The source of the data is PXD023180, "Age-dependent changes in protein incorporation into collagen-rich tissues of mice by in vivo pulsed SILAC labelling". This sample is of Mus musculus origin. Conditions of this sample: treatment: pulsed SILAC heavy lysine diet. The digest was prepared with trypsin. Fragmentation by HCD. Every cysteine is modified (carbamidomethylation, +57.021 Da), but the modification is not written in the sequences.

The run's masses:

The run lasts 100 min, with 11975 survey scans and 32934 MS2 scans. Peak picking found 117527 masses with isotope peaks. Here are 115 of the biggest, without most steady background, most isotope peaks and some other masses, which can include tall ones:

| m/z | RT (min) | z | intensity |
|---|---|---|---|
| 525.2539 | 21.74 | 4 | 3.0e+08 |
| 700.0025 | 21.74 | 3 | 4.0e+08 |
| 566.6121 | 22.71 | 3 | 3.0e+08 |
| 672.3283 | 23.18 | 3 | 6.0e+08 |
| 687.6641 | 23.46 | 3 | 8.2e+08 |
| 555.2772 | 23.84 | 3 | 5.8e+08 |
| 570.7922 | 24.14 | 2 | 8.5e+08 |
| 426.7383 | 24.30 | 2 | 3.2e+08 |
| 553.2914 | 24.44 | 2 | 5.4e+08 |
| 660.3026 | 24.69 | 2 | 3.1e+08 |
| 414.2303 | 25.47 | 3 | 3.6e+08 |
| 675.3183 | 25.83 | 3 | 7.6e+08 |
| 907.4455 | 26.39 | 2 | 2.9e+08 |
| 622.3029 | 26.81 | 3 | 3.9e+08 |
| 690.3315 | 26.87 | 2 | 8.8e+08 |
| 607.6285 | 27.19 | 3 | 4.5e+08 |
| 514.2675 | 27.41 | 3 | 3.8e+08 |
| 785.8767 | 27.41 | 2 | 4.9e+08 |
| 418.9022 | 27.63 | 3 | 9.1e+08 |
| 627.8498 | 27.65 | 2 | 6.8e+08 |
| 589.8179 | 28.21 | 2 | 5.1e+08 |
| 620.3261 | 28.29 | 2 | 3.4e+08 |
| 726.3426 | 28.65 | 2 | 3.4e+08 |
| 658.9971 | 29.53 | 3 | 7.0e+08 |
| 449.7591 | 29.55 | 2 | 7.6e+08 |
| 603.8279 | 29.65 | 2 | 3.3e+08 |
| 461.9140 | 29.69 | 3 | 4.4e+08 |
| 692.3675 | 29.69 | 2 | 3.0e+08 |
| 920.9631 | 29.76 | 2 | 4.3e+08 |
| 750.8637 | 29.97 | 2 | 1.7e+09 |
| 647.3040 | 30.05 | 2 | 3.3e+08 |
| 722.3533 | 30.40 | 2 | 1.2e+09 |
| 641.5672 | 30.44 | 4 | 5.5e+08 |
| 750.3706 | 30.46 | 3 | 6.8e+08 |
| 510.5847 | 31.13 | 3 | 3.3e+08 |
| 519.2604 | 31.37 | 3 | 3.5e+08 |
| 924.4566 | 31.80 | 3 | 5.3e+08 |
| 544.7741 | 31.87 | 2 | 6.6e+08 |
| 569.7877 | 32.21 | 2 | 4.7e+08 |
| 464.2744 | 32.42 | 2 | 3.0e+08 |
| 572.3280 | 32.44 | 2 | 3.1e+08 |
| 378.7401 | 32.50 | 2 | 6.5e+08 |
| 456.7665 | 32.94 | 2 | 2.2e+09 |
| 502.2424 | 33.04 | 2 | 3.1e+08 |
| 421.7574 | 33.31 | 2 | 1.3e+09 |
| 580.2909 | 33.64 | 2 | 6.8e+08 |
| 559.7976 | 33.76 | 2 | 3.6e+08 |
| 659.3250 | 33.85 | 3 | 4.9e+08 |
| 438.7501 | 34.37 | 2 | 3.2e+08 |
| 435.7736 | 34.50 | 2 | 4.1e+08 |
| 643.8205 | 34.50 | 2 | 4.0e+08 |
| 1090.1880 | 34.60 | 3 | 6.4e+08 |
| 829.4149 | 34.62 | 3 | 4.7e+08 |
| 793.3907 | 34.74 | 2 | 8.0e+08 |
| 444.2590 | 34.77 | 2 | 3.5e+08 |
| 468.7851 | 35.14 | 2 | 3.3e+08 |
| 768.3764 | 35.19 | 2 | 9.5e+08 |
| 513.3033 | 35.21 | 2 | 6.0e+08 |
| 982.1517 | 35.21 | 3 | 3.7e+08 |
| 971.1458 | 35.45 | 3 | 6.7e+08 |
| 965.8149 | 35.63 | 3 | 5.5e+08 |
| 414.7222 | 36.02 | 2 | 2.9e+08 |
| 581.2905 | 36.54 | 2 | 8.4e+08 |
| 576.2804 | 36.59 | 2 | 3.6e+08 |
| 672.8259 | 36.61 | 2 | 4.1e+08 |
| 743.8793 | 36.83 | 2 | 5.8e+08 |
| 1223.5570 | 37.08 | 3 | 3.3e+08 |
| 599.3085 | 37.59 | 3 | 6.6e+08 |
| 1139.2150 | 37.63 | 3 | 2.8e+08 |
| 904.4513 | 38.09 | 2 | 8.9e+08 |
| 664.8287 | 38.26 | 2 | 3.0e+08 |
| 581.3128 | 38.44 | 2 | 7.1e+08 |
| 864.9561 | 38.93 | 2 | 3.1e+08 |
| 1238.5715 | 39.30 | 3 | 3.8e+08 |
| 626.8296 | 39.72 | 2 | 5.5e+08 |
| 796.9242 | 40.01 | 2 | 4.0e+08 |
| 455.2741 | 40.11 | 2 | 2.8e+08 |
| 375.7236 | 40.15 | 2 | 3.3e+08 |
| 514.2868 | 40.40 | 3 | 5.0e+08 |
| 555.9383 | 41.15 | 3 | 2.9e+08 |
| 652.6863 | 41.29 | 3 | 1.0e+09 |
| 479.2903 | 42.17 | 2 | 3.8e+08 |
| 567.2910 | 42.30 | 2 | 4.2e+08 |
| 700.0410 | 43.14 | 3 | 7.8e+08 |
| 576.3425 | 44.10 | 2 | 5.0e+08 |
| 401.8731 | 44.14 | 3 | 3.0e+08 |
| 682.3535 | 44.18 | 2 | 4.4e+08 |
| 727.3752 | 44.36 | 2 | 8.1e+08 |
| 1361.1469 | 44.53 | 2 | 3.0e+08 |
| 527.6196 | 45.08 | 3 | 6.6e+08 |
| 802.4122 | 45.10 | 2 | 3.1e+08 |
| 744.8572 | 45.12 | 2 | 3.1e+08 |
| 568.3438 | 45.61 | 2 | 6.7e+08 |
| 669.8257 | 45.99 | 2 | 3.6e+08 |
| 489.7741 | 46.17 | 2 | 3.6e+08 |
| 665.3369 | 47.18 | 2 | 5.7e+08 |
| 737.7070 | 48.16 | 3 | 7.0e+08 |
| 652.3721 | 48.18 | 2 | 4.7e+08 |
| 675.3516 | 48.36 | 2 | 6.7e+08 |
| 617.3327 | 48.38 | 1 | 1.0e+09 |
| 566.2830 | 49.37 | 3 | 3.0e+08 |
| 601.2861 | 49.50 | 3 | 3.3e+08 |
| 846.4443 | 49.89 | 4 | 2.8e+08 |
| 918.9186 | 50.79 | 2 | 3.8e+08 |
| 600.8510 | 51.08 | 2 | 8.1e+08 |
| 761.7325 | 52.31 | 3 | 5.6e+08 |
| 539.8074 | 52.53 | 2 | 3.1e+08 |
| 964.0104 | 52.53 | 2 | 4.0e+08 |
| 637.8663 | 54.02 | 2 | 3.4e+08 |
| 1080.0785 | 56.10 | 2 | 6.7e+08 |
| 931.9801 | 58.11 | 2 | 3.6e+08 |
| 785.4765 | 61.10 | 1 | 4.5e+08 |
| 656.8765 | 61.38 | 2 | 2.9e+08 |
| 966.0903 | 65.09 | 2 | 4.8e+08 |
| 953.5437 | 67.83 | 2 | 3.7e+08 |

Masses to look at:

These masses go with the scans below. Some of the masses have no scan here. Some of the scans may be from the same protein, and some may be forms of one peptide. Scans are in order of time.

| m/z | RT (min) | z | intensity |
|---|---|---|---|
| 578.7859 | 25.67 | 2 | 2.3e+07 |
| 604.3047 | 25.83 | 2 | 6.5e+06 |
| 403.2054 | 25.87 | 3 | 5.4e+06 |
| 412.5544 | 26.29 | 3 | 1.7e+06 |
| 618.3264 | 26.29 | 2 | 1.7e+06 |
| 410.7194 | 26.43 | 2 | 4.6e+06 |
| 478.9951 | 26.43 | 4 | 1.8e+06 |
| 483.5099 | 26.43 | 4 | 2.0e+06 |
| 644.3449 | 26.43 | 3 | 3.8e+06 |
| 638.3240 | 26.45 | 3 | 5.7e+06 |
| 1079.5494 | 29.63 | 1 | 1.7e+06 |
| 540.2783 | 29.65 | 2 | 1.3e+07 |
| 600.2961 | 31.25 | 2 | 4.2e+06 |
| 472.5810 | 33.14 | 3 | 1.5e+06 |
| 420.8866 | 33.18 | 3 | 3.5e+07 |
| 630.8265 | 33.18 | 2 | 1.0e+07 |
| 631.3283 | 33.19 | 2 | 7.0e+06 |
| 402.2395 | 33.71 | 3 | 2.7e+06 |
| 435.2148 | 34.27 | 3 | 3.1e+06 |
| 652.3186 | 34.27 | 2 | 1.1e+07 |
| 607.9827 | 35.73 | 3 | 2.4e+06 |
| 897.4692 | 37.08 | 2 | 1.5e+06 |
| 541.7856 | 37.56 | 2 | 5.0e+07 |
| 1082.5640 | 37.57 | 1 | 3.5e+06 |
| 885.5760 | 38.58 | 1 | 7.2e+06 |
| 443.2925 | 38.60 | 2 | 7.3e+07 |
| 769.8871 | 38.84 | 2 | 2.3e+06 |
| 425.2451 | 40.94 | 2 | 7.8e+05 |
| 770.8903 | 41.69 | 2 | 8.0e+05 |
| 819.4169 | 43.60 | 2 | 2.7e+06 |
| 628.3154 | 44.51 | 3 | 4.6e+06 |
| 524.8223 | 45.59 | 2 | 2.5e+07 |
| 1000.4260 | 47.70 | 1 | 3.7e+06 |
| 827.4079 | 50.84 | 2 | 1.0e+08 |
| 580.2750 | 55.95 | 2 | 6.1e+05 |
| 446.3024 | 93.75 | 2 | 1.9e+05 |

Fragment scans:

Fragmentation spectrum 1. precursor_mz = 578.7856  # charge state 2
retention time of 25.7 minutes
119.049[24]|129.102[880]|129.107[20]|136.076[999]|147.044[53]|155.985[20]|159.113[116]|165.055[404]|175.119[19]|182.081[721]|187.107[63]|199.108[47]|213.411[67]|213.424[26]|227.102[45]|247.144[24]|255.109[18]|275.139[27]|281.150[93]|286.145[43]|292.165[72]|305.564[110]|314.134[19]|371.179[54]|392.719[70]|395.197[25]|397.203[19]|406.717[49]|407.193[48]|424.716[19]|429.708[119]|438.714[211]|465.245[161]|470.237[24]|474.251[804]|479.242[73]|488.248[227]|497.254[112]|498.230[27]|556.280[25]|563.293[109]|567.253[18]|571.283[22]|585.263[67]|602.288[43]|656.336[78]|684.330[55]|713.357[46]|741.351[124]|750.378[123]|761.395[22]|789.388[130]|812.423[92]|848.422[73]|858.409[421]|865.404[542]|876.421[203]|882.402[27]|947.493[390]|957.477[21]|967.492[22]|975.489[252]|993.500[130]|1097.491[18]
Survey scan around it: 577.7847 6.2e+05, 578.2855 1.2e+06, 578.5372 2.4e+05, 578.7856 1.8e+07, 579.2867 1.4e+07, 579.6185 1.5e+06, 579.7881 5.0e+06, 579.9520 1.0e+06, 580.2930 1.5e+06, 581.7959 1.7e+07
Best candidate: YKDRPESVY
How sure: 99%
Source protein: Proteoglycan 4 (Prg4, Q9JM99)
Matched peaks:
136.076	imm. Y
159.113	int. SV-CO
182.081	y1
187.107	int. SV
199.108	int. PE-CO
227.102	int. PE
275.139	b2-NH3
281.150	y2
292.165	b2
314.134	int. PES
395.197	b6²⁺
407.193	b3
429.708	b7-H2O²⁺
438.714	b7²⁺
470.237	int. RPES
479.242	b8-H2O²⁺
488.248	b8²⁺
497.254	y8²⁺
498.230	int. DRPE
563.293	b4
750.378	y6
761.395	a6
789.388	b6
848.422	a7
858.409	b7-H2O
865.404	y7
876.421	b7
947.493	a8
957.477	b8-H2O
975.489	b8
993.500	y8

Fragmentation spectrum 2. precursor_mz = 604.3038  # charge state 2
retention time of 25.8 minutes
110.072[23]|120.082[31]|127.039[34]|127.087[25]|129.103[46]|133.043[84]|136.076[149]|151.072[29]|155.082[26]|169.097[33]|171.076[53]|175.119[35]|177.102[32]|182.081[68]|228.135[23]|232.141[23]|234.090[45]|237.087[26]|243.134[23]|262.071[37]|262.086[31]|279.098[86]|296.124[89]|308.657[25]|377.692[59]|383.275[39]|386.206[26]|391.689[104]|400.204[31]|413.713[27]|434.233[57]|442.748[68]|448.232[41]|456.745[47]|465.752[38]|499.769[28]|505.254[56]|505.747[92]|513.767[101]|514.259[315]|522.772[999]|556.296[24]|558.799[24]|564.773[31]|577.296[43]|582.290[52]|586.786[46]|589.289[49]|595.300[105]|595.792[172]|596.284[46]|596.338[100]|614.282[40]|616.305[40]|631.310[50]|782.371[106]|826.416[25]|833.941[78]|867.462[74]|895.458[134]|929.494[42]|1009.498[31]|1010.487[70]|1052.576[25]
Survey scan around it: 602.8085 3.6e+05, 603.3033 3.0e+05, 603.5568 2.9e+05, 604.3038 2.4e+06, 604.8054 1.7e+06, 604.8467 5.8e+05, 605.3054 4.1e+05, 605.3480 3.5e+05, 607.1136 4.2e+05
Best candidate: CTGRRPAINY
How sure: 99%
Source protein: Proteoglycan 4 (Prg4, Q9JM99)
Matched peaks:
133.043	a1
136.076	imm. Y
182.081	y1
234.090	a2
262.086	b2
279.098	y2-NH3
296.124	y2
391.689	b7-NH3²⁺
400.204	b7²⁺
448.232	b8-NH3²⁺
456.745	b8²⁺
505.254	b9-NH3²⁺
513.767	b9²⁺
577.296	y5
595.300	precursor-H2O²⁺
595.792	precursor-NH3²⁺
614.282	b5-NH3
631.310	b5
782.371	b7-NH3
895.458	b8-NH3
929.494	y8-NH3
1009.498	b9-NH3

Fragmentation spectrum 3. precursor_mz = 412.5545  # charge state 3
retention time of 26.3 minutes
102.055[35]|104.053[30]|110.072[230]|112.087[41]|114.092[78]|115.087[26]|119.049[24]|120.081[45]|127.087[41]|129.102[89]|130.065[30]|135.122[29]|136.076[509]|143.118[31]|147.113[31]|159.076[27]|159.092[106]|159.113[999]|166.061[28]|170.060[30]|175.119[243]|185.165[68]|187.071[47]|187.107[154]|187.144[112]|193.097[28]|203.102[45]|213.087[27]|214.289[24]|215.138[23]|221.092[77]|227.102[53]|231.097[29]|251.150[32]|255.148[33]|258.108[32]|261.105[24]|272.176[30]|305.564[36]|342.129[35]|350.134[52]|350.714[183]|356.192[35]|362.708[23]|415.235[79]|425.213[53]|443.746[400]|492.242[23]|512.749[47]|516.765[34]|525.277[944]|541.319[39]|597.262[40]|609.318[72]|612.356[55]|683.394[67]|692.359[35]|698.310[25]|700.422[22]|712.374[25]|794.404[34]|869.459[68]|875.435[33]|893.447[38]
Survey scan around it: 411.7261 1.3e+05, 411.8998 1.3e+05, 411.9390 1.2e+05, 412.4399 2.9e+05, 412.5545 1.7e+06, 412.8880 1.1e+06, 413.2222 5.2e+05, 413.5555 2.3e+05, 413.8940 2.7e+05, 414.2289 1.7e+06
Best candidate: SVYGEAAQVRR
How sure: 99%
Source protein: Proteoglycan 4 (Prg4, Q9JM99)
Matched peaks:
102.055	imm. E
112.087	imm. R-NH3
136.076	imm. Y
159.076	int. GE-CO
159.113	a2
175.119	y1
187.071	int. GE
187.107	b2
193.097	int. YG-CO
221.092	int. YG
258.108	int. GEA
350.134	int. YGE
350.714	y6²⁺
415.235	y7²⁺
443.746	y8²⁺
516.765	y9-NH3²⁺
525.277	y9²⁺
541.319	y4-NH3
612.356	y5-NH3
683.394	y6-NH3
700.422	y6
869.459	y8-NH3

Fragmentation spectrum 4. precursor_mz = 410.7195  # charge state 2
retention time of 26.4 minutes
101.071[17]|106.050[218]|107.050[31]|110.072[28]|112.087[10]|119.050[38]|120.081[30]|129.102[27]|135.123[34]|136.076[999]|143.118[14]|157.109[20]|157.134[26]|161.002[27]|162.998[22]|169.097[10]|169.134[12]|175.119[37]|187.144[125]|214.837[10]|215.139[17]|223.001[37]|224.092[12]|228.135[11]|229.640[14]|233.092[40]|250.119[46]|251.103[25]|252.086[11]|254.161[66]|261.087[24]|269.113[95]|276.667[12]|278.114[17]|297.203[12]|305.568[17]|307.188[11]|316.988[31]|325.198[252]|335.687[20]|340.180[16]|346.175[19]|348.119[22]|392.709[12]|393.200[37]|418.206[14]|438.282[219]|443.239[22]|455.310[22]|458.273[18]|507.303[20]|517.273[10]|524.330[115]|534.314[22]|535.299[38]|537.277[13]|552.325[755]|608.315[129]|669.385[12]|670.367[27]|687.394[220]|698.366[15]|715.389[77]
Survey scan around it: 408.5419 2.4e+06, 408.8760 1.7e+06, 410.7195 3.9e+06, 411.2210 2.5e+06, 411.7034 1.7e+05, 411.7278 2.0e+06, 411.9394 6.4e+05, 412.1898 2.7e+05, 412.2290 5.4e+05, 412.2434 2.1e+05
Best candidate: RPAINYS
How sure: 95%
Source protein: Proteoglycan 4 (Prg4, Q9JM99)
Matched peaks:
106.050	y1
112.087	imm. R-NH3
136.076	imm. Y
169.097	int. PA
228.135	int. IN
250.119	int. NY-CO
251.103	y2-H2O
254.161	b2
269.113	y2
276.667	b5²⁺
278.114	int. NY
297.203	a3
307.188	b3-H2O
325.198	b3
438.282	b4
524.330	a5
534.314	b5-H2O
535.299	b5-NH3
552.325	b5
687.394	a6
698.366	b6-NH3
715.389	b6

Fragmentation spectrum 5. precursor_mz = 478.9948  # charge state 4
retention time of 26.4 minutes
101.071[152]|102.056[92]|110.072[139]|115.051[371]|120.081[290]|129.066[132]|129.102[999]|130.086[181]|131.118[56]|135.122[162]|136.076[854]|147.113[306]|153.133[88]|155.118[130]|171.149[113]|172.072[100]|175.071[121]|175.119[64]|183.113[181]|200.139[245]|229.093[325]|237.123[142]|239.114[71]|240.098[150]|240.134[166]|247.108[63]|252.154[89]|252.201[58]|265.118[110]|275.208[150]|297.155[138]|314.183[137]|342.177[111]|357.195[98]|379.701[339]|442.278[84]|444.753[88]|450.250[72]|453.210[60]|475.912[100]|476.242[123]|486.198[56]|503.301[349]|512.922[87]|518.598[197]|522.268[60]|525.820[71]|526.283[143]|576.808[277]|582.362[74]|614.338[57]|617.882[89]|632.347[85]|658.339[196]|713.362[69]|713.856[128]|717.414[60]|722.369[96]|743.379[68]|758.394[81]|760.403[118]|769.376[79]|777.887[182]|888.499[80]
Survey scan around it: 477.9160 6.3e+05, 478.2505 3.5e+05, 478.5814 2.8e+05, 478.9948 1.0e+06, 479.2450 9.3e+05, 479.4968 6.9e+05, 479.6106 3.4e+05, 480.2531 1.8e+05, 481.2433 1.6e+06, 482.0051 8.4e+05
Best candidate: GGNIQQYTYKQEPMKK
How sure: 99%
Source protein: Proteoglycan 4 (Prg4, Q9JM99)
Matched peaks:
101.071	imm. Q
102.056	imm. E
115.051	b2
129.102	y1-H2O
130.086	y1-NH3
136.076	imm. Y
147.113	y1
172.072	int. GN
229.093	b3
237.123	int. YT-CO
247.108	int. YT-H2O
252.154	y4²⁺
265.118	int. YT
275.208	y2
314.183	a4
342.177	b4
357.195	int. PMK
444.753	y7²⁺
453.210	b5-NH3
503.301	y4
526.283	y8²⁺
576.808	y9²⁺
614.338	y5-H2O
632.347	y5
658.339	y10²⁺
713.362	y11-H2O²⁺
713.856	y11-NH3²⁺
722.369	y11²⁺
743.379	y6-NH3
760.403	y6
777.887	y12-NH3²⁺
888.499	y7

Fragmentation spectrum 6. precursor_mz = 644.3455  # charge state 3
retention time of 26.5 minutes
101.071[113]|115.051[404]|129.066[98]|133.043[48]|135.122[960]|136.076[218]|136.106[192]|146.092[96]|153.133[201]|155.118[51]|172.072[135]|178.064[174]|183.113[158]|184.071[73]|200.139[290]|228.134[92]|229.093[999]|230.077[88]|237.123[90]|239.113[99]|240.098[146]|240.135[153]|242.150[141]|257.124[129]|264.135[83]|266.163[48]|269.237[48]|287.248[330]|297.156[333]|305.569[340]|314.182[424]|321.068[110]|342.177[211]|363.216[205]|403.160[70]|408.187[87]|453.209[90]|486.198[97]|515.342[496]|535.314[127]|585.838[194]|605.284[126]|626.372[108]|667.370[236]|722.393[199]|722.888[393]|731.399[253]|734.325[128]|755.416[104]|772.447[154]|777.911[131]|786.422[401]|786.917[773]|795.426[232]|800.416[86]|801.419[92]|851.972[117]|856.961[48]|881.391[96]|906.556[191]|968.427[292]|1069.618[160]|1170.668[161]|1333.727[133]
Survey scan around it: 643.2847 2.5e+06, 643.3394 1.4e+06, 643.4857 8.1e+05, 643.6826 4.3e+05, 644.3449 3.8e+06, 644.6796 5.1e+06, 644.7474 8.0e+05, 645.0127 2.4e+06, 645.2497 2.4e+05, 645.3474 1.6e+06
Compared with scan 5, this peptide measures about 18.06 Da heavier. Shared peaks include scan 5's b2, b3 and b4. Moved by the same mass, divided by the ion's charge: scan 5's y7 to 906.556, y8²⁺ to 535.314, y9²⁺ to 585.838, y10²⁺ to 667.370, y11²⁺ to 731.399.
Best candidate: GGNIQQYTYK(+6)QEPMK(+6)K(+6)
How sure: 99%
Source protein: Proteoglycan 4 (Prg4, Q9JM99)
Matched peaks:
101.071	imm. Q
115.051	b2
135.122	y1-H2O
136.076	imm. Y
136.106	y1-NH3
153.133	y1
172.072	int. GN
200.139	int. NI-CO
228.134	int. NI
229.093	b3
242.150	int. IQ
257.124	int. QQ
266.163	int. MK(+6)
269.237	y2-H2O
287.248	y2
314.182	y5-NH3²⁺
342.177	b4
363.216	int. PMK(+6)
453.209	b5-NH3
515.342	y4
535.314	y8²⁺
585.838	y9²⁺
626.372	y5-H2O
667.370	y10²⁺
722.393	y11-H2O²⁺
722.888	y11-NH3²⁺
731.399	y11²⁺
755.416	y6-NH3
772.447	y6
786.422	y12-H2O²⁺
786.917	y12-NH3²⁺
795.426	y12²⁺
851.972	y13²⁺
906.556	y7
1069.618	y8
1170.668	y9
1333.727	y10

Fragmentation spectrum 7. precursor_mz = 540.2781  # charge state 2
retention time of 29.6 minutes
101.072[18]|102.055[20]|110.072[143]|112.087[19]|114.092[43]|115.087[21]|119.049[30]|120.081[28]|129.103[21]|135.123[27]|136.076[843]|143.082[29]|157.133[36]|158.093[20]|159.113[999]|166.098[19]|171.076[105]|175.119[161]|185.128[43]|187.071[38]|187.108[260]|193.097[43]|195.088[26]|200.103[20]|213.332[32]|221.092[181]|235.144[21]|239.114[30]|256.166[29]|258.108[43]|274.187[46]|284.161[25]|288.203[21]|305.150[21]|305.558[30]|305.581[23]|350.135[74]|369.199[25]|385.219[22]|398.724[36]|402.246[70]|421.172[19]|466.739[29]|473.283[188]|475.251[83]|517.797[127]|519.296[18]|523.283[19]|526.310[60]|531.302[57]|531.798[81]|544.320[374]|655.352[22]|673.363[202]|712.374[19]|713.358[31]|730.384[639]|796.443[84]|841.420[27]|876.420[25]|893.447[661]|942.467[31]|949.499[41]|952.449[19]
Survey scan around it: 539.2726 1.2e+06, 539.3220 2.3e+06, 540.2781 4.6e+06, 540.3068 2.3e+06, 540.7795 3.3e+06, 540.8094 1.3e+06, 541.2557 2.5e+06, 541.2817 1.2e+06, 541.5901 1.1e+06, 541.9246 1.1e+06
Against scan 3, the neutral mass is about 156.10 Da lighter. The peaks in common include scan 3's b2 and y1. Shifted by that mass: scan 3's y6 to 544.320 (y5 here).
Best candidate: SVYGEAAQVR
How sure: 99%
Source protein: Proteoglycan 4 (Prg4, Q9JM99)
Matched peaks:
101.072	imm. Q
102.055	imm. E
112.087	imm. R-NH3
115.087	int. AA-CO
136.076	imm. Y
143.082	int. AA
158.093	y1-NH3
159.113	a2
175.119	y1
187.071	int. GE
187.108	b2
193.097	int. YG-CO
200.103	int. AQ
221.092	int. YG
258.108	int. GEA
274.187	y2
350.135	int. YGE
385.219	y3-NH3
402.246	y3
421.172	int. YGEA
473.283	y4
544.320	y5
655.352	y6-H2O
673.363	y6
712.374	y7-H2O
713.358	y7-NH3
730.384	y7
876.420	y8-NH3
893.447	y8

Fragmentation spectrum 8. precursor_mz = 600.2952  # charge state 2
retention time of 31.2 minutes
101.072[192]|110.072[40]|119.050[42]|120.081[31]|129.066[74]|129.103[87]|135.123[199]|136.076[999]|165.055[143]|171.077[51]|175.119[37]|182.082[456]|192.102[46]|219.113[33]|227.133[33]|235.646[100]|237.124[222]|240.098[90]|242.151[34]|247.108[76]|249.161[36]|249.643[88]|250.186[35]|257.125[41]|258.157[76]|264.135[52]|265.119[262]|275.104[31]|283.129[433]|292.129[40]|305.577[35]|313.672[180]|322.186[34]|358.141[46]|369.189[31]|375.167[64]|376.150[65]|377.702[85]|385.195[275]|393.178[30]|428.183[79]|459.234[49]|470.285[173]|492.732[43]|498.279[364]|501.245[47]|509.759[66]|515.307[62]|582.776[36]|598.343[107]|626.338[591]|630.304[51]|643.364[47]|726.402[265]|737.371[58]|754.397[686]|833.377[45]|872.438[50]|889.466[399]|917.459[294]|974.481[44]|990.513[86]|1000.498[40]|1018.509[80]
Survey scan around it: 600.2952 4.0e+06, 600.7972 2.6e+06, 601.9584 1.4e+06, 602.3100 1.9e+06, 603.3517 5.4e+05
Best candidate: RGGNIQQYTY
How sure: 99%
Source protein: Proteoglycan 4 (Prg4, Q9JM99)
Matched peaks:
101.072	imm. Q
136.076	imm. Y
182.082	y1
242.151	int. IQ
249.643	b5²⁺
257.125	int. QQ
264.135	int. QY-CO
265.119	y2-H2O
283.129	y2
292.129	int. QY
313.672	b6²⁺
369.189	b7-NH3²⁺
375.167	int. QYT-H2O
377.702	b7²⁺
385.195	b4
393.178	int. QYT
428.183	y3-H2O
459.234	b8²⁺
470.285	a5
498.279	b5
501.245	b9-NH3²⁺
509.759	b9²⁺
598.343	a6
626.338	b6
726.402	a7
737.371	b7-NH3
754.397	b7
889.466	a8
917.459	b8
990.513	a9
1000.498	b9-H2O
1018.509	b9

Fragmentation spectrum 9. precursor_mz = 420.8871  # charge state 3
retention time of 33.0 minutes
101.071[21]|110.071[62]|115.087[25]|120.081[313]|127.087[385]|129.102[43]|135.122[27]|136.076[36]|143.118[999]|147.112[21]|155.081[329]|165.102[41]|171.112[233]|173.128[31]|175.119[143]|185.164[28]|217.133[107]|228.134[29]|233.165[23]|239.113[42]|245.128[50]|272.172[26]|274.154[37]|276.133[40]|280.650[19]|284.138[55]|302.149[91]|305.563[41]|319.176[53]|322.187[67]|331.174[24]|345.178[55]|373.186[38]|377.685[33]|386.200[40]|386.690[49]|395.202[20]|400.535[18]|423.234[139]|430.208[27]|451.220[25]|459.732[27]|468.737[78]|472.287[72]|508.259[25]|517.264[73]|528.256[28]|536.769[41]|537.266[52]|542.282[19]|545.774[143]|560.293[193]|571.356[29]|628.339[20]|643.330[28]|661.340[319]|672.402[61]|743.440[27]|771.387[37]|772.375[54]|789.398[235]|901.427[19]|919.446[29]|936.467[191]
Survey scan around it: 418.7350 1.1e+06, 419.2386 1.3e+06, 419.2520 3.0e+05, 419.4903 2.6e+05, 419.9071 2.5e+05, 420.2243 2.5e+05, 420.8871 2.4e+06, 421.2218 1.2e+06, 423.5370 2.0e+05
Best candidate: AVGPFQTHTFR
How sure: 99%
Source protein: Proteoglycan 4 (Prg4, Q9JM99)
Matched peaks:
101.071	imm. Q
110.071	imm. H
120.081	imm. F
127.087	int. GP-CO
143.118	a2
155.081	int. GP
171.112	b2
175.119	y1
217.133	int. PF-CO
228.134	b3
239.113	int. TH
245.128	int. PF
276.133	int. FQ
280.650	y4²⁺
302.149	int. GPF
322.187	y2
331.174	y5²⁺
345.178	y8³⁺
373.186	int. PFQ
386.200	y6-H2O²⁺
386.690	y6-NH3²⁺
395.202	y6²⁺
423.234	y3
430.208	int. GPFQ
459.732	y7-H2O²⁺
468.737	y7²⁺
508.259	y8-H2O²⁺
517.264	y8²⁺
536.769	y9-H2O²⁺
537.266	y9-NH3²⁺
542.282	y4-H2O
545.774	y9²⁺
560.293	y4
643.330	y5-H2O
661.340	y5
771.387	y6-H2O
772.375	y6-NH3
789.398	y6
919.446	y7-NH3
936.467	y7
Probably co-isolated: VATVSLPR (2+, m/z 421.76): y2 272.172, y4 472.287, y5 571.356, y6 672.402, y7 743.440

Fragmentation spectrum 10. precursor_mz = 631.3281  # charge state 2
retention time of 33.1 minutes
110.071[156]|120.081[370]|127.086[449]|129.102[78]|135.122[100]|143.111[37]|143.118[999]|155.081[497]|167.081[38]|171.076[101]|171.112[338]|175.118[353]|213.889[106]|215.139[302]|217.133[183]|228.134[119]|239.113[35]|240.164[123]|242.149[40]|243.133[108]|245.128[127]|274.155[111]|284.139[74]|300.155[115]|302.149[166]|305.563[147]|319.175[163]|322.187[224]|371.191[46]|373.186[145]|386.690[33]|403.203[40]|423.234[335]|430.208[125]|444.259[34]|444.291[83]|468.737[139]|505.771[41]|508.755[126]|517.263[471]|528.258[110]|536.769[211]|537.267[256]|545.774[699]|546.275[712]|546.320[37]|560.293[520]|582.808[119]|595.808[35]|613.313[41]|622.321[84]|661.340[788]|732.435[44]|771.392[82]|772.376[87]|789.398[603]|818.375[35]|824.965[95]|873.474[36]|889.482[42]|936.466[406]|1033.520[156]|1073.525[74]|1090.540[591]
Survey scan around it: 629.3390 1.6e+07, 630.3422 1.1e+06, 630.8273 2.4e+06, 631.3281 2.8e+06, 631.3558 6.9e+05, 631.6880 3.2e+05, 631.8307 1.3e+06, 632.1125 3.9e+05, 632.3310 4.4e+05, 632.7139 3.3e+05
Best candidate: AVGPFQTHTFR as its M+1 isotope
How sure: 99%
Source protein: Proteoglycan 4 (Prg4, Q9JM99)
Matched peaks:
110.071	imm. H
120.081	imm. F
127.086	int. GP-CO
143.118	a2
155.081	int. GP
171.112	b2
175.118	y1
217.133	int. PF-CO
228.134	b3
239.113	int. TH
245.128	int. PF
302.149	int. GPF
322.187	y2
373.186	int. PFQ
386.690	y6-NH3²⁺
423.234	y3
430.208	int. GPFQ
468.737	y7²⁺
508.755	y8-NH3²⁺
517.263	y8²⁺
536.769	y9-H2O²⁺
537.267	y9-H2O²⁺+i
545.774	y9²⁺
546.275	y9²⁺+i
560.293	y4
661.340	y5
771.392	y6-H2O
772.376	y6-NH3
789.398	y6
936.466	y7
1033.520	y8
1090.540	y9

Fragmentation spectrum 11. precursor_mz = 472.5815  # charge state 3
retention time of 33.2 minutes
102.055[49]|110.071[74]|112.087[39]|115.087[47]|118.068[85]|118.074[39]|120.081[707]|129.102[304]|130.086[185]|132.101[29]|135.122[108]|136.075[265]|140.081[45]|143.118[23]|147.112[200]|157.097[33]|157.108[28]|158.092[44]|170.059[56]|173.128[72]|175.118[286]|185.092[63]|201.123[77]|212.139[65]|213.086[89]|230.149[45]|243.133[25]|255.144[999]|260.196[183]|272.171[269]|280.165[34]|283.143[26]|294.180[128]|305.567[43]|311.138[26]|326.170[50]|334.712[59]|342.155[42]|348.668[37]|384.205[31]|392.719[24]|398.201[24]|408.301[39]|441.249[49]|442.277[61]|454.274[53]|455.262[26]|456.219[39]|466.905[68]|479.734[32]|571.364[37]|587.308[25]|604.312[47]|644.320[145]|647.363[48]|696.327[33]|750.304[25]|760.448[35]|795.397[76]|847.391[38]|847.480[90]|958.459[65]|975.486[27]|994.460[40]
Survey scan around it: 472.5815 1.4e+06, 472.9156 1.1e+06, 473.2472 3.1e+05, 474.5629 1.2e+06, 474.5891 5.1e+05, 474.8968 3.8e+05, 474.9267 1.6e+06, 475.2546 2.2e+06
Best candidate: KDRPESVYFFK
How sure: 99%
Source protein: Proteoglycan 4 (Prg4, Q9JM99)
Matched peaks:
102.055	imm. E
112.087	imm. R-NH3
120.081	imm. F
129.102	y1-H2O
130.086	y1-NH3
136.075	imm. Y
147.112	y1
294.180	y2
348.668	b6-NH3²⁺
398.201	b7-NH3²⁺
441.249	y3
466.905	precursor-NH3³⁺
479.734	b8-NH3²⁺
604.312	y4
644.320	y10²⁺
696.327	b6-NH3
795.397	b7-NH3
958.459	b8-NH3
975.486	b8

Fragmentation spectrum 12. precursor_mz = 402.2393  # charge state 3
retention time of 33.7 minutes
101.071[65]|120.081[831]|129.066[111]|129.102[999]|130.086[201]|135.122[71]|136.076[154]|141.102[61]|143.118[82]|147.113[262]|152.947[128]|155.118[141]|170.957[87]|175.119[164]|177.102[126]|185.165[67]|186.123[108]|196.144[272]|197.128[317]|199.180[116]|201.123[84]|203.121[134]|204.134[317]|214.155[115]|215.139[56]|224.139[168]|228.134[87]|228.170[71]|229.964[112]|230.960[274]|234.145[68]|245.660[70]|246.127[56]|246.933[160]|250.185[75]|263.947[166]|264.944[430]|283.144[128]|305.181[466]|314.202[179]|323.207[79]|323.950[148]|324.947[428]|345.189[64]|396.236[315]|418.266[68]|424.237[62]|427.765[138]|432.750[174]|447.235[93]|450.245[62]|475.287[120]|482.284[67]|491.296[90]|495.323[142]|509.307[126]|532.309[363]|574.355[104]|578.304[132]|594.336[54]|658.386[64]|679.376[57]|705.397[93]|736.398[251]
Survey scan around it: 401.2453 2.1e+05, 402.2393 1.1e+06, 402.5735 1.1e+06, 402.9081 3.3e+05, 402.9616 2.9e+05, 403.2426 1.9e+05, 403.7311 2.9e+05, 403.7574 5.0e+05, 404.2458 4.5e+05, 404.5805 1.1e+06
Best candidate: QIVKGFGGLTGK
How sure: 99%
Source protein: Proteoglycan 4 (Prg4, Q9JM99)
Matched peaks:
101.071	a1
120.081	imm. F
129.102	y1-H2O
130.086	y1-NH3
147.113	y1
186.123	y2-H2O
201.123	y4-NH3²⁺
204.134	y2
214.155	a2
224.139	b2-H2O
228.134	int. GGL
305.181	y3
323.207	b3-H2O
396.236	precursor-H2O³⁺
418.266	y4
424.237	y9-NH3²⁺
432.750	y9²⁺
475.287	y5
482.284	y10²⁺
509.307	b5-NH3
532.309	y6
679.376	y7
736.398	y8

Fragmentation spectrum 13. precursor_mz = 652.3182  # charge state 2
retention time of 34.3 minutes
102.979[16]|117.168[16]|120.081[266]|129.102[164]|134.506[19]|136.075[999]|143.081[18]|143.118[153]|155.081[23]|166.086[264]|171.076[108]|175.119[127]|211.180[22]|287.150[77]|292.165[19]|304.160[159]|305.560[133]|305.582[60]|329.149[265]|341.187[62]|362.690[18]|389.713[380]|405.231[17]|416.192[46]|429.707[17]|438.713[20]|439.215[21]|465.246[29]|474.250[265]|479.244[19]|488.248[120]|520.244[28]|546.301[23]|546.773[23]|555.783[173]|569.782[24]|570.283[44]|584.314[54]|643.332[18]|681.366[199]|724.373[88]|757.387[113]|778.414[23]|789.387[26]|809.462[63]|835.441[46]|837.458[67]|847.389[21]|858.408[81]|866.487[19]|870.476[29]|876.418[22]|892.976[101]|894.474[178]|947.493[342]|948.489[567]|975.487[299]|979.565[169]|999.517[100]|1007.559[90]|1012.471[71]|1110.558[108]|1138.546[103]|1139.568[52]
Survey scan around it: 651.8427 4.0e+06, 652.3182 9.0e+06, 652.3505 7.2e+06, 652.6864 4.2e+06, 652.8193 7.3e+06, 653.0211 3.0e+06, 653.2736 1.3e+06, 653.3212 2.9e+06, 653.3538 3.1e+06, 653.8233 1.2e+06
Relative to scan 1, this peptide measures about 147.07 Da heavier. Shared peaks include that scan's b2, b6, b7, b7²⁺, b8 and b8²⁺. Moved by the same mass: scan 1's y1 to 329.149 (y2 here), y7 to 1012.471 (y8 here).
Best candidate: YKDRPESVYF
How sure: 98%
Source protein: Proteoglycan 4 (Prg4, Q9JM99)
Matched peaks:
120.081	imm. F
136.075	imm. Y
166.086	y1
292.165	b2
329.149	y2
429.707	b7-H2O²⁺
438.713	b7²⁺
439.215	b7²⁺+i
479.244	b8-H2O²⁺
488.248	b8²⁺
569.782	b9²⁺
789.387	b6
858.408	b7-H2O
876.418	b7
947.493	a8
975.487	b8
1012.471	y8
1110.558	a9
1138.546	b9

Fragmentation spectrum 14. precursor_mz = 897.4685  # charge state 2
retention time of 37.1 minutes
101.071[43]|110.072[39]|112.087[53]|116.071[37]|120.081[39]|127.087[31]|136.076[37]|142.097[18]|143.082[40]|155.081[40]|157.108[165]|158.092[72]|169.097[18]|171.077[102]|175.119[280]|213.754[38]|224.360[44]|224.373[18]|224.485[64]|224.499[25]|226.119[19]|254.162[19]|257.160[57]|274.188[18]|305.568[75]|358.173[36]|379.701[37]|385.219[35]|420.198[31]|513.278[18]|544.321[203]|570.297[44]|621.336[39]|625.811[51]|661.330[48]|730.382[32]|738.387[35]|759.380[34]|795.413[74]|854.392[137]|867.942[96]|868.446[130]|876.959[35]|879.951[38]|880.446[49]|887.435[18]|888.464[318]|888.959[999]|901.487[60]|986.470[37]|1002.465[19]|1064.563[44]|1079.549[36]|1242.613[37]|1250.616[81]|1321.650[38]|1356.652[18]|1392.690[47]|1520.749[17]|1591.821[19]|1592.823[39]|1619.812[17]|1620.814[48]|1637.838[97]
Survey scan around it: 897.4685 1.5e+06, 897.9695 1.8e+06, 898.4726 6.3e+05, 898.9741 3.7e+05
Compared with scan 7, the neutral mass is about 714.38 Da heavier. The peaks in common include scan 7's y1, y2, y5 and y7. Shifted by that mass: scan 7's b2 to 901.487 (b8 here).
Best candidate: RPAINYSVYGEAAQVR
How sure: 99%
Source protein: Proteoglycan 4 (Prg4, Q9JM99)
Matched peaks:
101.071	imm. Q
112.087	imm. R-NH3
136.076	imm. Y
143.082	int. AA
157.108	y1-H2O
158.092	y1-NH3
169.097	int. PA
175.119	y1
254.162	b2
257.160	y2-NH3
274.188	y2
385.219	y3-NH3
544.321	y5
625.811	b11²⁺
661.330	b12²⁺
730.382	y7
888.464	precursor-H2O²⁺
888.959	precursor-NH3²⁺
901.487	b8
1079.549	y10
1242.613	y11
1250.616	b11
1321.650	b12
1356.652	y12
1392.690	b13
1520.749	b14
1591.821	a15
1619.812	b15
1620.814	y15-NH3
1637.838	y15

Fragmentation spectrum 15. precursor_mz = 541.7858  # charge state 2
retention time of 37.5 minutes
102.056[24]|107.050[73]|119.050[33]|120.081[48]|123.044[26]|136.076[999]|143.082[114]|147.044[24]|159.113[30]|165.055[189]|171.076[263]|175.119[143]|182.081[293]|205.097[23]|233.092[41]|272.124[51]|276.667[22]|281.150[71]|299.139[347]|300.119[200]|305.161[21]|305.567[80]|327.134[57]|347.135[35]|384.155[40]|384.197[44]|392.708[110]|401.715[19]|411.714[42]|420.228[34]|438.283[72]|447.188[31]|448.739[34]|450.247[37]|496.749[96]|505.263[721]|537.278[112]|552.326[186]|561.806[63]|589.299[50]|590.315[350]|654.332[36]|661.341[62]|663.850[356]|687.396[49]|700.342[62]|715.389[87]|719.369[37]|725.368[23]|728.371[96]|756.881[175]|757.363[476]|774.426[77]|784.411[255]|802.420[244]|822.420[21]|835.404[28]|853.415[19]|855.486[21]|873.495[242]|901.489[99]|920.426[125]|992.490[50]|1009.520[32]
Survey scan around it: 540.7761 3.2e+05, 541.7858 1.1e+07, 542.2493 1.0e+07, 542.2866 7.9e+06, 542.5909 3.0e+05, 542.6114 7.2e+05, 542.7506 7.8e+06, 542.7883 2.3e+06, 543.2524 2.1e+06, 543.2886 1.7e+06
Relative to scan 4, the neutral mass is about 262.13 Da heavier. Shared peaks include scan 4's b4, b5, b5²⁺ and b6.
Best candidate: RPAINYSVY
How sure: 98%
Source protein: Proteoglycan 4 (Prg4, Q9JM99)
Matched peaks:
136.076	imm. Y
182.081	y1
276.667	b5²⁺
281.150	y2
392.708	b7-H2O²⁺
401.715	b7²⁺
438.283	b4
552.326	b5
687.396	a6
715.389	b6
774.426	a7
784.411	b7-H2O
802.420	b7
873.495	a8
901.489	b8

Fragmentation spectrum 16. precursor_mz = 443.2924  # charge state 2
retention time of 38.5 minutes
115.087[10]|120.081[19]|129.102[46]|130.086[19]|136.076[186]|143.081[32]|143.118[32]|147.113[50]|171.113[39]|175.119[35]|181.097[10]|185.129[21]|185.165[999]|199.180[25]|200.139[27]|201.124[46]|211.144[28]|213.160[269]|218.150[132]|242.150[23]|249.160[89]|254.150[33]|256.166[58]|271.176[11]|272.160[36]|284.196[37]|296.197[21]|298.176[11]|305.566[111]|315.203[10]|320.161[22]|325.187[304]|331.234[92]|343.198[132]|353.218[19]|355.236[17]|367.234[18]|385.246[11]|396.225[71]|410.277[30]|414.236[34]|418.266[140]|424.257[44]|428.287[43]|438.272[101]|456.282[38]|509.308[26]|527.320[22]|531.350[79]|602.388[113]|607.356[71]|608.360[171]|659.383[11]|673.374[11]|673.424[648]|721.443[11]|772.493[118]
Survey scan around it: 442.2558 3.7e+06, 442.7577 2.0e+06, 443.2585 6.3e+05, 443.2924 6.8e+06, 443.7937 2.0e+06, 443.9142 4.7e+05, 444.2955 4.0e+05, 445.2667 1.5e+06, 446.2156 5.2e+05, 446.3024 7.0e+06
Best candidate: IVAALSIAK
How sure: 99%
Source protein: Proteoglycan 4 (Prg4, Q9JM99)
Matched peaks:
115.087	int. AA-CO
129.102	y1-H2O
130.086	y1-NH3
143.081	int. AA
143.118	int. VA-CO
147.113	y1
171.113	int. VA
185.129	int. AL
185.165	a2
200.139	y2-H2O
201.124	y2-NH3
213.160	b2
218.150	y2
242.150	int. VAA
254.150	int. ALS-H2O
256.166	int. AAL
272.160	int. ALS
284.196	b3
331.234	y3
343.198	int. AALS
355.236	b4
385.246	int. ALSI
418.266	y4
531.350	y5
602.388	y6
673.424	y7
772.493	y8

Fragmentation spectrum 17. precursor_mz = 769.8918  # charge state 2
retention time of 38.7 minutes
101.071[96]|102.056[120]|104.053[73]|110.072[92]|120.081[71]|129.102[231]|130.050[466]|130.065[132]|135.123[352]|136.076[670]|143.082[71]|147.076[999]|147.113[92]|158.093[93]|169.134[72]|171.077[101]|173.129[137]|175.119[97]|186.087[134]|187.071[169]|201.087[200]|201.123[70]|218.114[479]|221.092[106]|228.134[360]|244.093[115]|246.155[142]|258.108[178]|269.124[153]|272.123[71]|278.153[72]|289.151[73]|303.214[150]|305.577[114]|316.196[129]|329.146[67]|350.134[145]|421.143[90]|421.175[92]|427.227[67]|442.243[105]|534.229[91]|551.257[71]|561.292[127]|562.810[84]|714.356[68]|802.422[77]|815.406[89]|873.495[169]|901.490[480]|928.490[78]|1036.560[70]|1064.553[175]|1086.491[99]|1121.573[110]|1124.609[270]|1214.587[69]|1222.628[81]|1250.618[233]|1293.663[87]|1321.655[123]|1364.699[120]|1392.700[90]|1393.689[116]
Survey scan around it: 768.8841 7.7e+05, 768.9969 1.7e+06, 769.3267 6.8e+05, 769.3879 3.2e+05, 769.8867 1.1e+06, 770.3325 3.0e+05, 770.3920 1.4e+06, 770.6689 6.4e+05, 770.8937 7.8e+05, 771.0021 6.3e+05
Against scan 14, this peptide measures about 255.15 Da lighter. The peaks in common include scan 14's b8, b11, b12 and b13.
Best candidate: RPAINYSVYGEAAQ
How sure: 90%
Source protein: Proteoglycan 4 (Prg4, Q9JM99)
Matched peaks:
101.071	imm. Q
102.056	imm. E
130.050	y1-NH3
136.076	imm. Y
143.082	int. AA
147.076	y1
187.071	int. GE
201.087	y2-NH3
218.114	y2
221.092	int. YG
228.134	int. IN
258.108	int. GEA
272.123	y3-NH3
289.151	y3
329.146	int. GEAA
350.134	int. YGE
421.175	int. YGEA
442.243	b8-H2O²⁺
561.292	b10²⁺
802.422	b7
873.495	a8
901.490	b8
1036.560	a9
1064.553	b9
1121.573	b10
1222.628	a11
1250.618	b11
1293.663	a12
1321.655	b12
1364.699	a13
1392.700	b13

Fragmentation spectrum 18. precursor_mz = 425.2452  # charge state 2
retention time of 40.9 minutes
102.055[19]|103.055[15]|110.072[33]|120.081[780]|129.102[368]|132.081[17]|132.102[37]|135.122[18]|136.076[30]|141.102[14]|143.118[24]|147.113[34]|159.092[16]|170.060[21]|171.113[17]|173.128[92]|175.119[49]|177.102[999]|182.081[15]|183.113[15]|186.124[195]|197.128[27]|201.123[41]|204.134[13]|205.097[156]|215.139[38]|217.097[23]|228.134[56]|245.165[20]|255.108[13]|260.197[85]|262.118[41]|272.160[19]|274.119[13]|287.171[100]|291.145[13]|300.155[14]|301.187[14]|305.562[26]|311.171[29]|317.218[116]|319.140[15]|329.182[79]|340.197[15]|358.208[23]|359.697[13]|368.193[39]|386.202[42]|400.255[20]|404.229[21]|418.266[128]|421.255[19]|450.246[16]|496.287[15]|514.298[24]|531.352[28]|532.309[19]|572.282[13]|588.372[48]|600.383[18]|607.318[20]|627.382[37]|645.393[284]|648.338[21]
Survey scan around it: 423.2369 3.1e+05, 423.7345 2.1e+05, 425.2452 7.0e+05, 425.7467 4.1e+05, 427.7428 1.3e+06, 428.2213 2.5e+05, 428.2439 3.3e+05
Best candidate: GFGGLTGKI
How sure: 99%
Source protein: Proteoglycan 4 (Prg4, Q9JM99)
Matched peaks:
120.081	imm. F
132.102	y1
143.118	int. GL-CO
171.113	int. GL
177.102	a2
186.124	int. GK
197.128	int. LT-H2O
201.123	y4-NH3²⁺
205.097	b2
215.139	int. LT
228.134	int. GGL
260.197	y2
262.118	b3
272.160	int. GLT
287.171	int. TGK
291.145	a4
317.218	y3
319.140	b4
329.182	int. GGLT
359.697	b8²⁺
400.255	y4-H2O
418.266	y4
531.352	y5
572.282	b7-H2O
588.372	y6
627.382	y7-H2O
645.393	y7

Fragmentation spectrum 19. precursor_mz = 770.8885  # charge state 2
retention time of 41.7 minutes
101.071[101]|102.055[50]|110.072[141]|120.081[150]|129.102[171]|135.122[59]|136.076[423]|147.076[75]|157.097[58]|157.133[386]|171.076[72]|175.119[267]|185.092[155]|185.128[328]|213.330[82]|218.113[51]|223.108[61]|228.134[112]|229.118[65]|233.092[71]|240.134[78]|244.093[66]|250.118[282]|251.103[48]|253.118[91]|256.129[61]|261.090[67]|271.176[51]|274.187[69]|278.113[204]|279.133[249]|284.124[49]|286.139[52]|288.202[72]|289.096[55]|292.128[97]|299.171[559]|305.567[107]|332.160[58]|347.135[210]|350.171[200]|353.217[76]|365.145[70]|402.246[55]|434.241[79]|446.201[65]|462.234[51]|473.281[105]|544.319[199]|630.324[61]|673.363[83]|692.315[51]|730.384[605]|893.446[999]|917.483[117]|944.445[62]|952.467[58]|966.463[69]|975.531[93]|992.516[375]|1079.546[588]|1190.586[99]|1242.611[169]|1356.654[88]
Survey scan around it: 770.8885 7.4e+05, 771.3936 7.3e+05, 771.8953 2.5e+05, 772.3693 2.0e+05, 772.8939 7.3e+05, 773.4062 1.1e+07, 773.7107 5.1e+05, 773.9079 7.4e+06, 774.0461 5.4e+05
Relative to scan 14, this peptide measures about 253.16 Da lighter. Shared peaks include scan 14's y1, y2, y5, y7, y10, y11 and y12.
Best candidate: AINYSVYGEAAQVR
How sure: 99%
Source protein: Proteoglycan 4 (Prg4, Q9JM99)
Matched peaks:
101.071	imm. Q
102.055	imm. E
136.076	imm. Y
157.133	a2
175.119	y1
185.128	b2
223.108	int. YS-CO
228.134	int. IN
233.092	int. YS-H2O
250.118	int. NY-CO
251.103	int. YS
271.176	a3
274.187	y2
278.113	int. NY
299.171	b3
332.160	int. YSV-H2O
347.135	int. NYS-H2O
350.171	int. YSV
365.145	int. NYS
402.246	y3
434.241	a4
462.234	b4
473.281	y4
544.319	y5
630.324	b6-H2O
673.363	y6
730.384	y7
893.446	y8
992.516	y9
1079.546	y10
1242.611	y11
1356.654	y12

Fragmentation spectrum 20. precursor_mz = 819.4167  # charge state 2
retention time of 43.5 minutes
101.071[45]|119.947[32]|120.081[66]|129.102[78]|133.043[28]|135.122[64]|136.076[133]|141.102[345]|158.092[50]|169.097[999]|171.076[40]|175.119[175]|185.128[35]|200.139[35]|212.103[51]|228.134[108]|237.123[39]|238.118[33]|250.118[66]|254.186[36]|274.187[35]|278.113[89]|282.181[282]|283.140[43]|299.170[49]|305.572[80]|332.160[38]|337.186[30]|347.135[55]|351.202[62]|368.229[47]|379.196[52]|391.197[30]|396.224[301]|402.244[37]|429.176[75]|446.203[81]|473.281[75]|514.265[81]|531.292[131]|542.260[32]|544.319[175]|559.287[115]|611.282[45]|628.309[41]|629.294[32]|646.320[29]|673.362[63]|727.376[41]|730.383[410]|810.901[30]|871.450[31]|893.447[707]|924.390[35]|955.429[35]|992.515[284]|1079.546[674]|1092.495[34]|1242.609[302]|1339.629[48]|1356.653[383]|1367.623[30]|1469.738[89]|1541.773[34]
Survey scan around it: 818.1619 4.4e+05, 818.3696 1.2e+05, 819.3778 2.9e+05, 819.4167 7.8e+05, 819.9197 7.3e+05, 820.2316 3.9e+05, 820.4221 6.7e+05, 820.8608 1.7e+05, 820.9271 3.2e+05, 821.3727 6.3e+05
Relative to scan 19, the neutral mass is about 97.06 Da heavier. Recurring here: scan 19's y5, y6, y7, y8, y9, y10, y11 and y12. Shifted by that mass: scan 19's b2 to 282.181 (b3 here), b3 to 396.224 (b4 here), b4 to 559.287 (b5 here).
Best candidate: PAINYSVYGEAAQVR
How sure: 99%
Source protein: Proteoglycan 4 (Prg4, Q9JM99)
Matched peaks:
101.071	imm. Q
136.076	imm. Y
141.102	a2
158.092	y1-NH3
169.097	b2
175.119	y1
185.128	int. AI
200.139	int. IN-CO
228.134	int. IN
250.118	int. NY-CO
254.186	a3
274.187	y2
278.113	int. NY
282.181	b3
299.170	int. AIN
368.229	a4
379.196	b4-NH3
391.197	int. INY
396.224	b4
402.244	y3
473.281	y4
531.292	a5
542.260	b5-NH3
544.319	y5
559.287	b5
628.309	b6-H2O
629.294	b6-NH3
646.320	b6
673.362	y6
727.376	b7-H2O
730.383	y7
810.901	precursor-NH3²⁺
893.447	y8
992.515	y9
1079.546	y10
1242.609	y11
1339.629	y12-NH3
1356.653	y12
1469.738	y13

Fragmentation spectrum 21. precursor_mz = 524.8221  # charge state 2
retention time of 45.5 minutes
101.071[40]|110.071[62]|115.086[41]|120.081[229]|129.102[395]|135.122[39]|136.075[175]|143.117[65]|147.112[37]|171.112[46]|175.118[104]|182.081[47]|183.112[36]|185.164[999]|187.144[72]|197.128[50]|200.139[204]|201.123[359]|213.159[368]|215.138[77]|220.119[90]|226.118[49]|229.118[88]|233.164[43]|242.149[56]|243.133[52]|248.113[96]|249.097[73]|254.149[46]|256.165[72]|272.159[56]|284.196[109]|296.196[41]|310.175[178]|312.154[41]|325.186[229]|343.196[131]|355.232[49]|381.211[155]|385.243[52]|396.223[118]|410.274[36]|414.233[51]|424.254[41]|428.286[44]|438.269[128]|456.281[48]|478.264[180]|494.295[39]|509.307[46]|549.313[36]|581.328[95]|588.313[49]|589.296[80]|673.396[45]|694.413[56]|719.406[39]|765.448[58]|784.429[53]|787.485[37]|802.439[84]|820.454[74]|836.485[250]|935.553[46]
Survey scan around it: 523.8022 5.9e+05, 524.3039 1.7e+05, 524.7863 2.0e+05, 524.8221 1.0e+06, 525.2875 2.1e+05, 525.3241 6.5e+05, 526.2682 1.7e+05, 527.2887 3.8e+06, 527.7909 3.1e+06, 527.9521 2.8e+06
Against scan 16, this peptide measures about 163.06 Da heavier. Recurring here: scan 16's b2, b3 and b4. Shifted by that mass: that scan's y1 to 310.175 (y2 here), y2 to 381.211 (y3 here), y3 to 494.295 (y4 here), y4 to 581.328 (y5 here), y5 to 694.413 (y6 here).
Best candidate: IVAALSIAKY
How sure: 99%
Source protein: Proteoglycan 4 (Prg4, Q9JM99)
Matched peaks:
136.075	imm. Y
182.081	y1
185.164	a2
213.159	b2
242.149	int. VAA
254.149	int. ALS-H2O
256.165	int. AAL
272.159	int. ALS
284.196	b3
310.175	y2
343.196	int. AALS
355.232	b4
381.211	y3
385.243	int. ALSI
494.295	y4
581.328	y5
694.413	y6
765.448	y7
836.485	y8
935.553	y9

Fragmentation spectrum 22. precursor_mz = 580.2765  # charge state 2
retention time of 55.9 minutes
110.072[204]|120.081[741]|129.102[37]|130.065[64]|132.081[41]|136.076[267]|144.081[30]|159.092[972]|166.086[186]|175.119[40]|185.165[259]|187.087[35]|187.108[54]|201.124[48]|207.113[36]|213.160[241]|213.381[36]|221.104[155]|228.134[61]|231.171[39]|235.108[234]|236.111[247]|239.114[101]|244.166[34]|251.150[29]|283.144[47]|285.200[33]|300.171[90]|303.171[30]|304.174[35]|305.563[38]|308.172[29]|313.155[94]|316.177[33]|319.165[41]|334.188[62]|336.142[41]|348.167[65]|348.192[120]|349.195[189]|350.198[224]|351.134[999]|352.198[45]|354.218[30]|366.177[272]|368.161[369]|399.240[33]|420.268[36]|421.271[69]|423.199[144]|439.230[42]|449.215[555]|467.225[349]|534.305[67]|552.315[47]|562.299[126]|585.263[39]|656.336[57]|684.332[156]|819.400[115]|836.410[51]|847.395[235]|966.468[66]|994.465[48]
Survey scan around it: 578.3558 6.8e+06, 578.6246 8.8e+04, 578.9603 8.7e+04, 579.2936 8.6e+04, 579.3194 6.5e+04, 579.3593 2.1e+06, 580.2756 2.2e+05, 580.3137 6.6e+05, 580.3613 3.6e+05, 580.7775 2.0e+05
Best candidate: DRPESVYFF
How sure: 50%
Alternatives: other (prob. 50%)
Source protein: Proteoglycan 4 (Prg4, Q9JM99), if the peptide is right
Matched peaks:
120.081	imm. F
136.076	imm. Y
166.086	y1
313.155	y2
585.263	b5
656.336	a6
684.332	b6
819.400	a7
847.395	b7
966.468	a8
994.465	b8

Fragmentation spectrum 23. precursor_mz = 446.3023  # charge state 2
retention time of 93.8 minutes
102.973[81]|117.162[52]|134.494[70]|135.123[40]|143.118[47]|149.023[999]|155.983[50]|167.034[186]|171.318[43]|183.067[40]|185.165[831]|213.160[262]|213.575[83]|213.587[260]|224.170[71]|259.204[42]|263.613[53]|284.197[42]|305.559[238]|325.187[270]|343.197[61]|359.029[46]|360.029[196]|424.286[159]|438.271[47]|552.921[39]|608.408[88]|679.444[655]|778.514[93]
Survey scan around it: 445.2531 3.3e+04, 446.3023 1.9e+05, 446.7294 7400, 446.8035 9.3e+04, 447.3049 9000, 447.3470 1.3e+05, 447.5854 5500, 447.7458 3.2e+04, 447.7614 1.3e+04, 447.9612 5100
Relative to scan 16, the neutral mass is about 6.02 Da heavier. Recurring here: that scan's b2 and b3. Shifted by that mass: that scan's y2 to 224.170, y4 to 424.286, y6 to 608.408, y7 to 679.444, y8 to 778.514.
Best candidate: IVAALSIAK(+6)
How sure: 99%
Source protein: Proteoglycan 4 (Prg4, Q9JM99)
Matched peaks:
135.123	y1-H2O
185.165	a2
213.160	b2
224.170	y2
284.197	b3
343.197	int. AALS
424.286	y4
608.408	y6
679.444	y7
778.514	y8

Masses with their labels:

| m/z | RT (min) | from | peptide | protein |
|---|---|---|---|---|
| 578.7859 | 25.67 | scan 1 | YKDRPESVY | Prg4 |
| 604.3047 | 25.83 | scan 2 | CTGRRPAINY | Prg4 |
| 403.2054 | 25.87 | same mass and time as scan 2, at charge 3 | CTGRRPAINY | Prg4 |
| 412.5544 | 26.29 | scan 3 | SVYGEAAQVRR | Prg4 |
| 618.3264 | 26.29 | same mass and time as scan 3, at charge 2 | SVYGEAAQVRR | Prg4 |
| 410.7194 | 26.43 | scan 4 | RPAINYS | Prg4 |
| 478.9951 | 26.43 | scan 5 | GGNIQQYTYKQEPMKK | Prg4 |
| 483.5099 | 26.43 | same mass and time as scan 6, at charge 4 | GGNIQQYTYK(+6)QEPMK(+6)K(+6) | Prg4 |
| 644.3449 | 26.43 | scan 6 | GGNIQQYTYK(+6)QEPMK(+6)K(+6) | Prg4 |
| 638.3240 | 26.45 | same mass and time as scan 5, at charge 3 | GGNIQQYTYKQEPMKK | Prg4 |
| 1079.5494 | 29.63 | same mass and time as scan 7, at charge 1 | SVYGEAAQVR | Prg4 |
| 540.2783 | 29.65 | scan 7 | SVYGEAAQVR | Prg4 |
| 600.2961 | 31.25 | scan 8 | RGGNIQQYTY | Prg4 |
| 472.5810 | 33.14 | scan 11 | KDRPESVYFFK | Prg4 |
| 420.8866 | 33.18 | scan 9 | AVGPFQTHTFR | Prg4 |
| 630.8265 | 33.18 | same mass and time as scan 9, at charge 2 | AVGPFQTHTFR | Prg4 |
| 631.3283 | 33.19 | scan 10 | AVGPFQTHTFR as its M+1 isotope | Prg4 |
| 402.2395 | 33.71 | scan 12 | QIVKGFGGLTGK | Prg4 |
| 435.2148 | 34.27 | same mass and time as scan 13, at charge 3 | YKDRPESVYF | Prg4 |
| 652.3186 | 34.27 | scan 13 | YKDRPESVYF | Prg4 |
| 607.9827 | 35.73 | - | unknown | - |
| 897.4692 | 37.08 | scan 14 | RPAINYSVYGEAAQVR | Prg4 |
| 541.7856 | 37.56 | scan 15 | RPAINYSVY | Prg4 |
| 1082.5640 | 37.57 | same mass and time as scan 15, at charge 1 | RPAINYSVY | Prg4 |
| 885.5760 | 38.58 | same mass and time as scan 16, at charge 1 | IVAALSIAK | Prg4 |
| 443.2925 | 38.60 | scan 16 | IVAALSIAK | Prg4 |
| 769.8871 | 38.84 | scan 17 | RPAINYSVYGEAAQ | Prg4 |
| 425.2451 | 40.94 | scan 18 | GFGGLTGKI | Prg4 |
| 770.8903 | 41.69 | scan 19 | AINYSVYGEAAQVR | Prg4 |
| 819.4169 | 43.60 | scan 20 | PAINYSVYGEAAQVR | Prg4 |
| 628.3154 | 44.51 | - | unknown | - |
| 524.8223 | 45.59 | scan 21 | IVAALSIAKY | Prg4 |
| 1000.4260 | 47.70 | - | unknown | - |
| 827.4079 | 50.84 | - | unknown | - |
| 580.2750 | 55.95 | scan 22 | DRPESVYFF (uncertain) | Prg4, if the peptide is right |
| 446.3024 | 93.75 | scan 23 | IVAALSIAK(+6) | Prg4 |

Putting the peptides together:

- Scans 1, 2, 3, 4, 5, 6, 7, 8, 9, 10, 11, 12, 13, 14, 15, 16, 17, 18, 19, 20, 21 and 23: 19 peptides of Proteoglycan 4 (Prg4, Q9JM99). These scans cover residues 880-950 and 956-966 of its 1054 residues. Scan 22 may belong here too.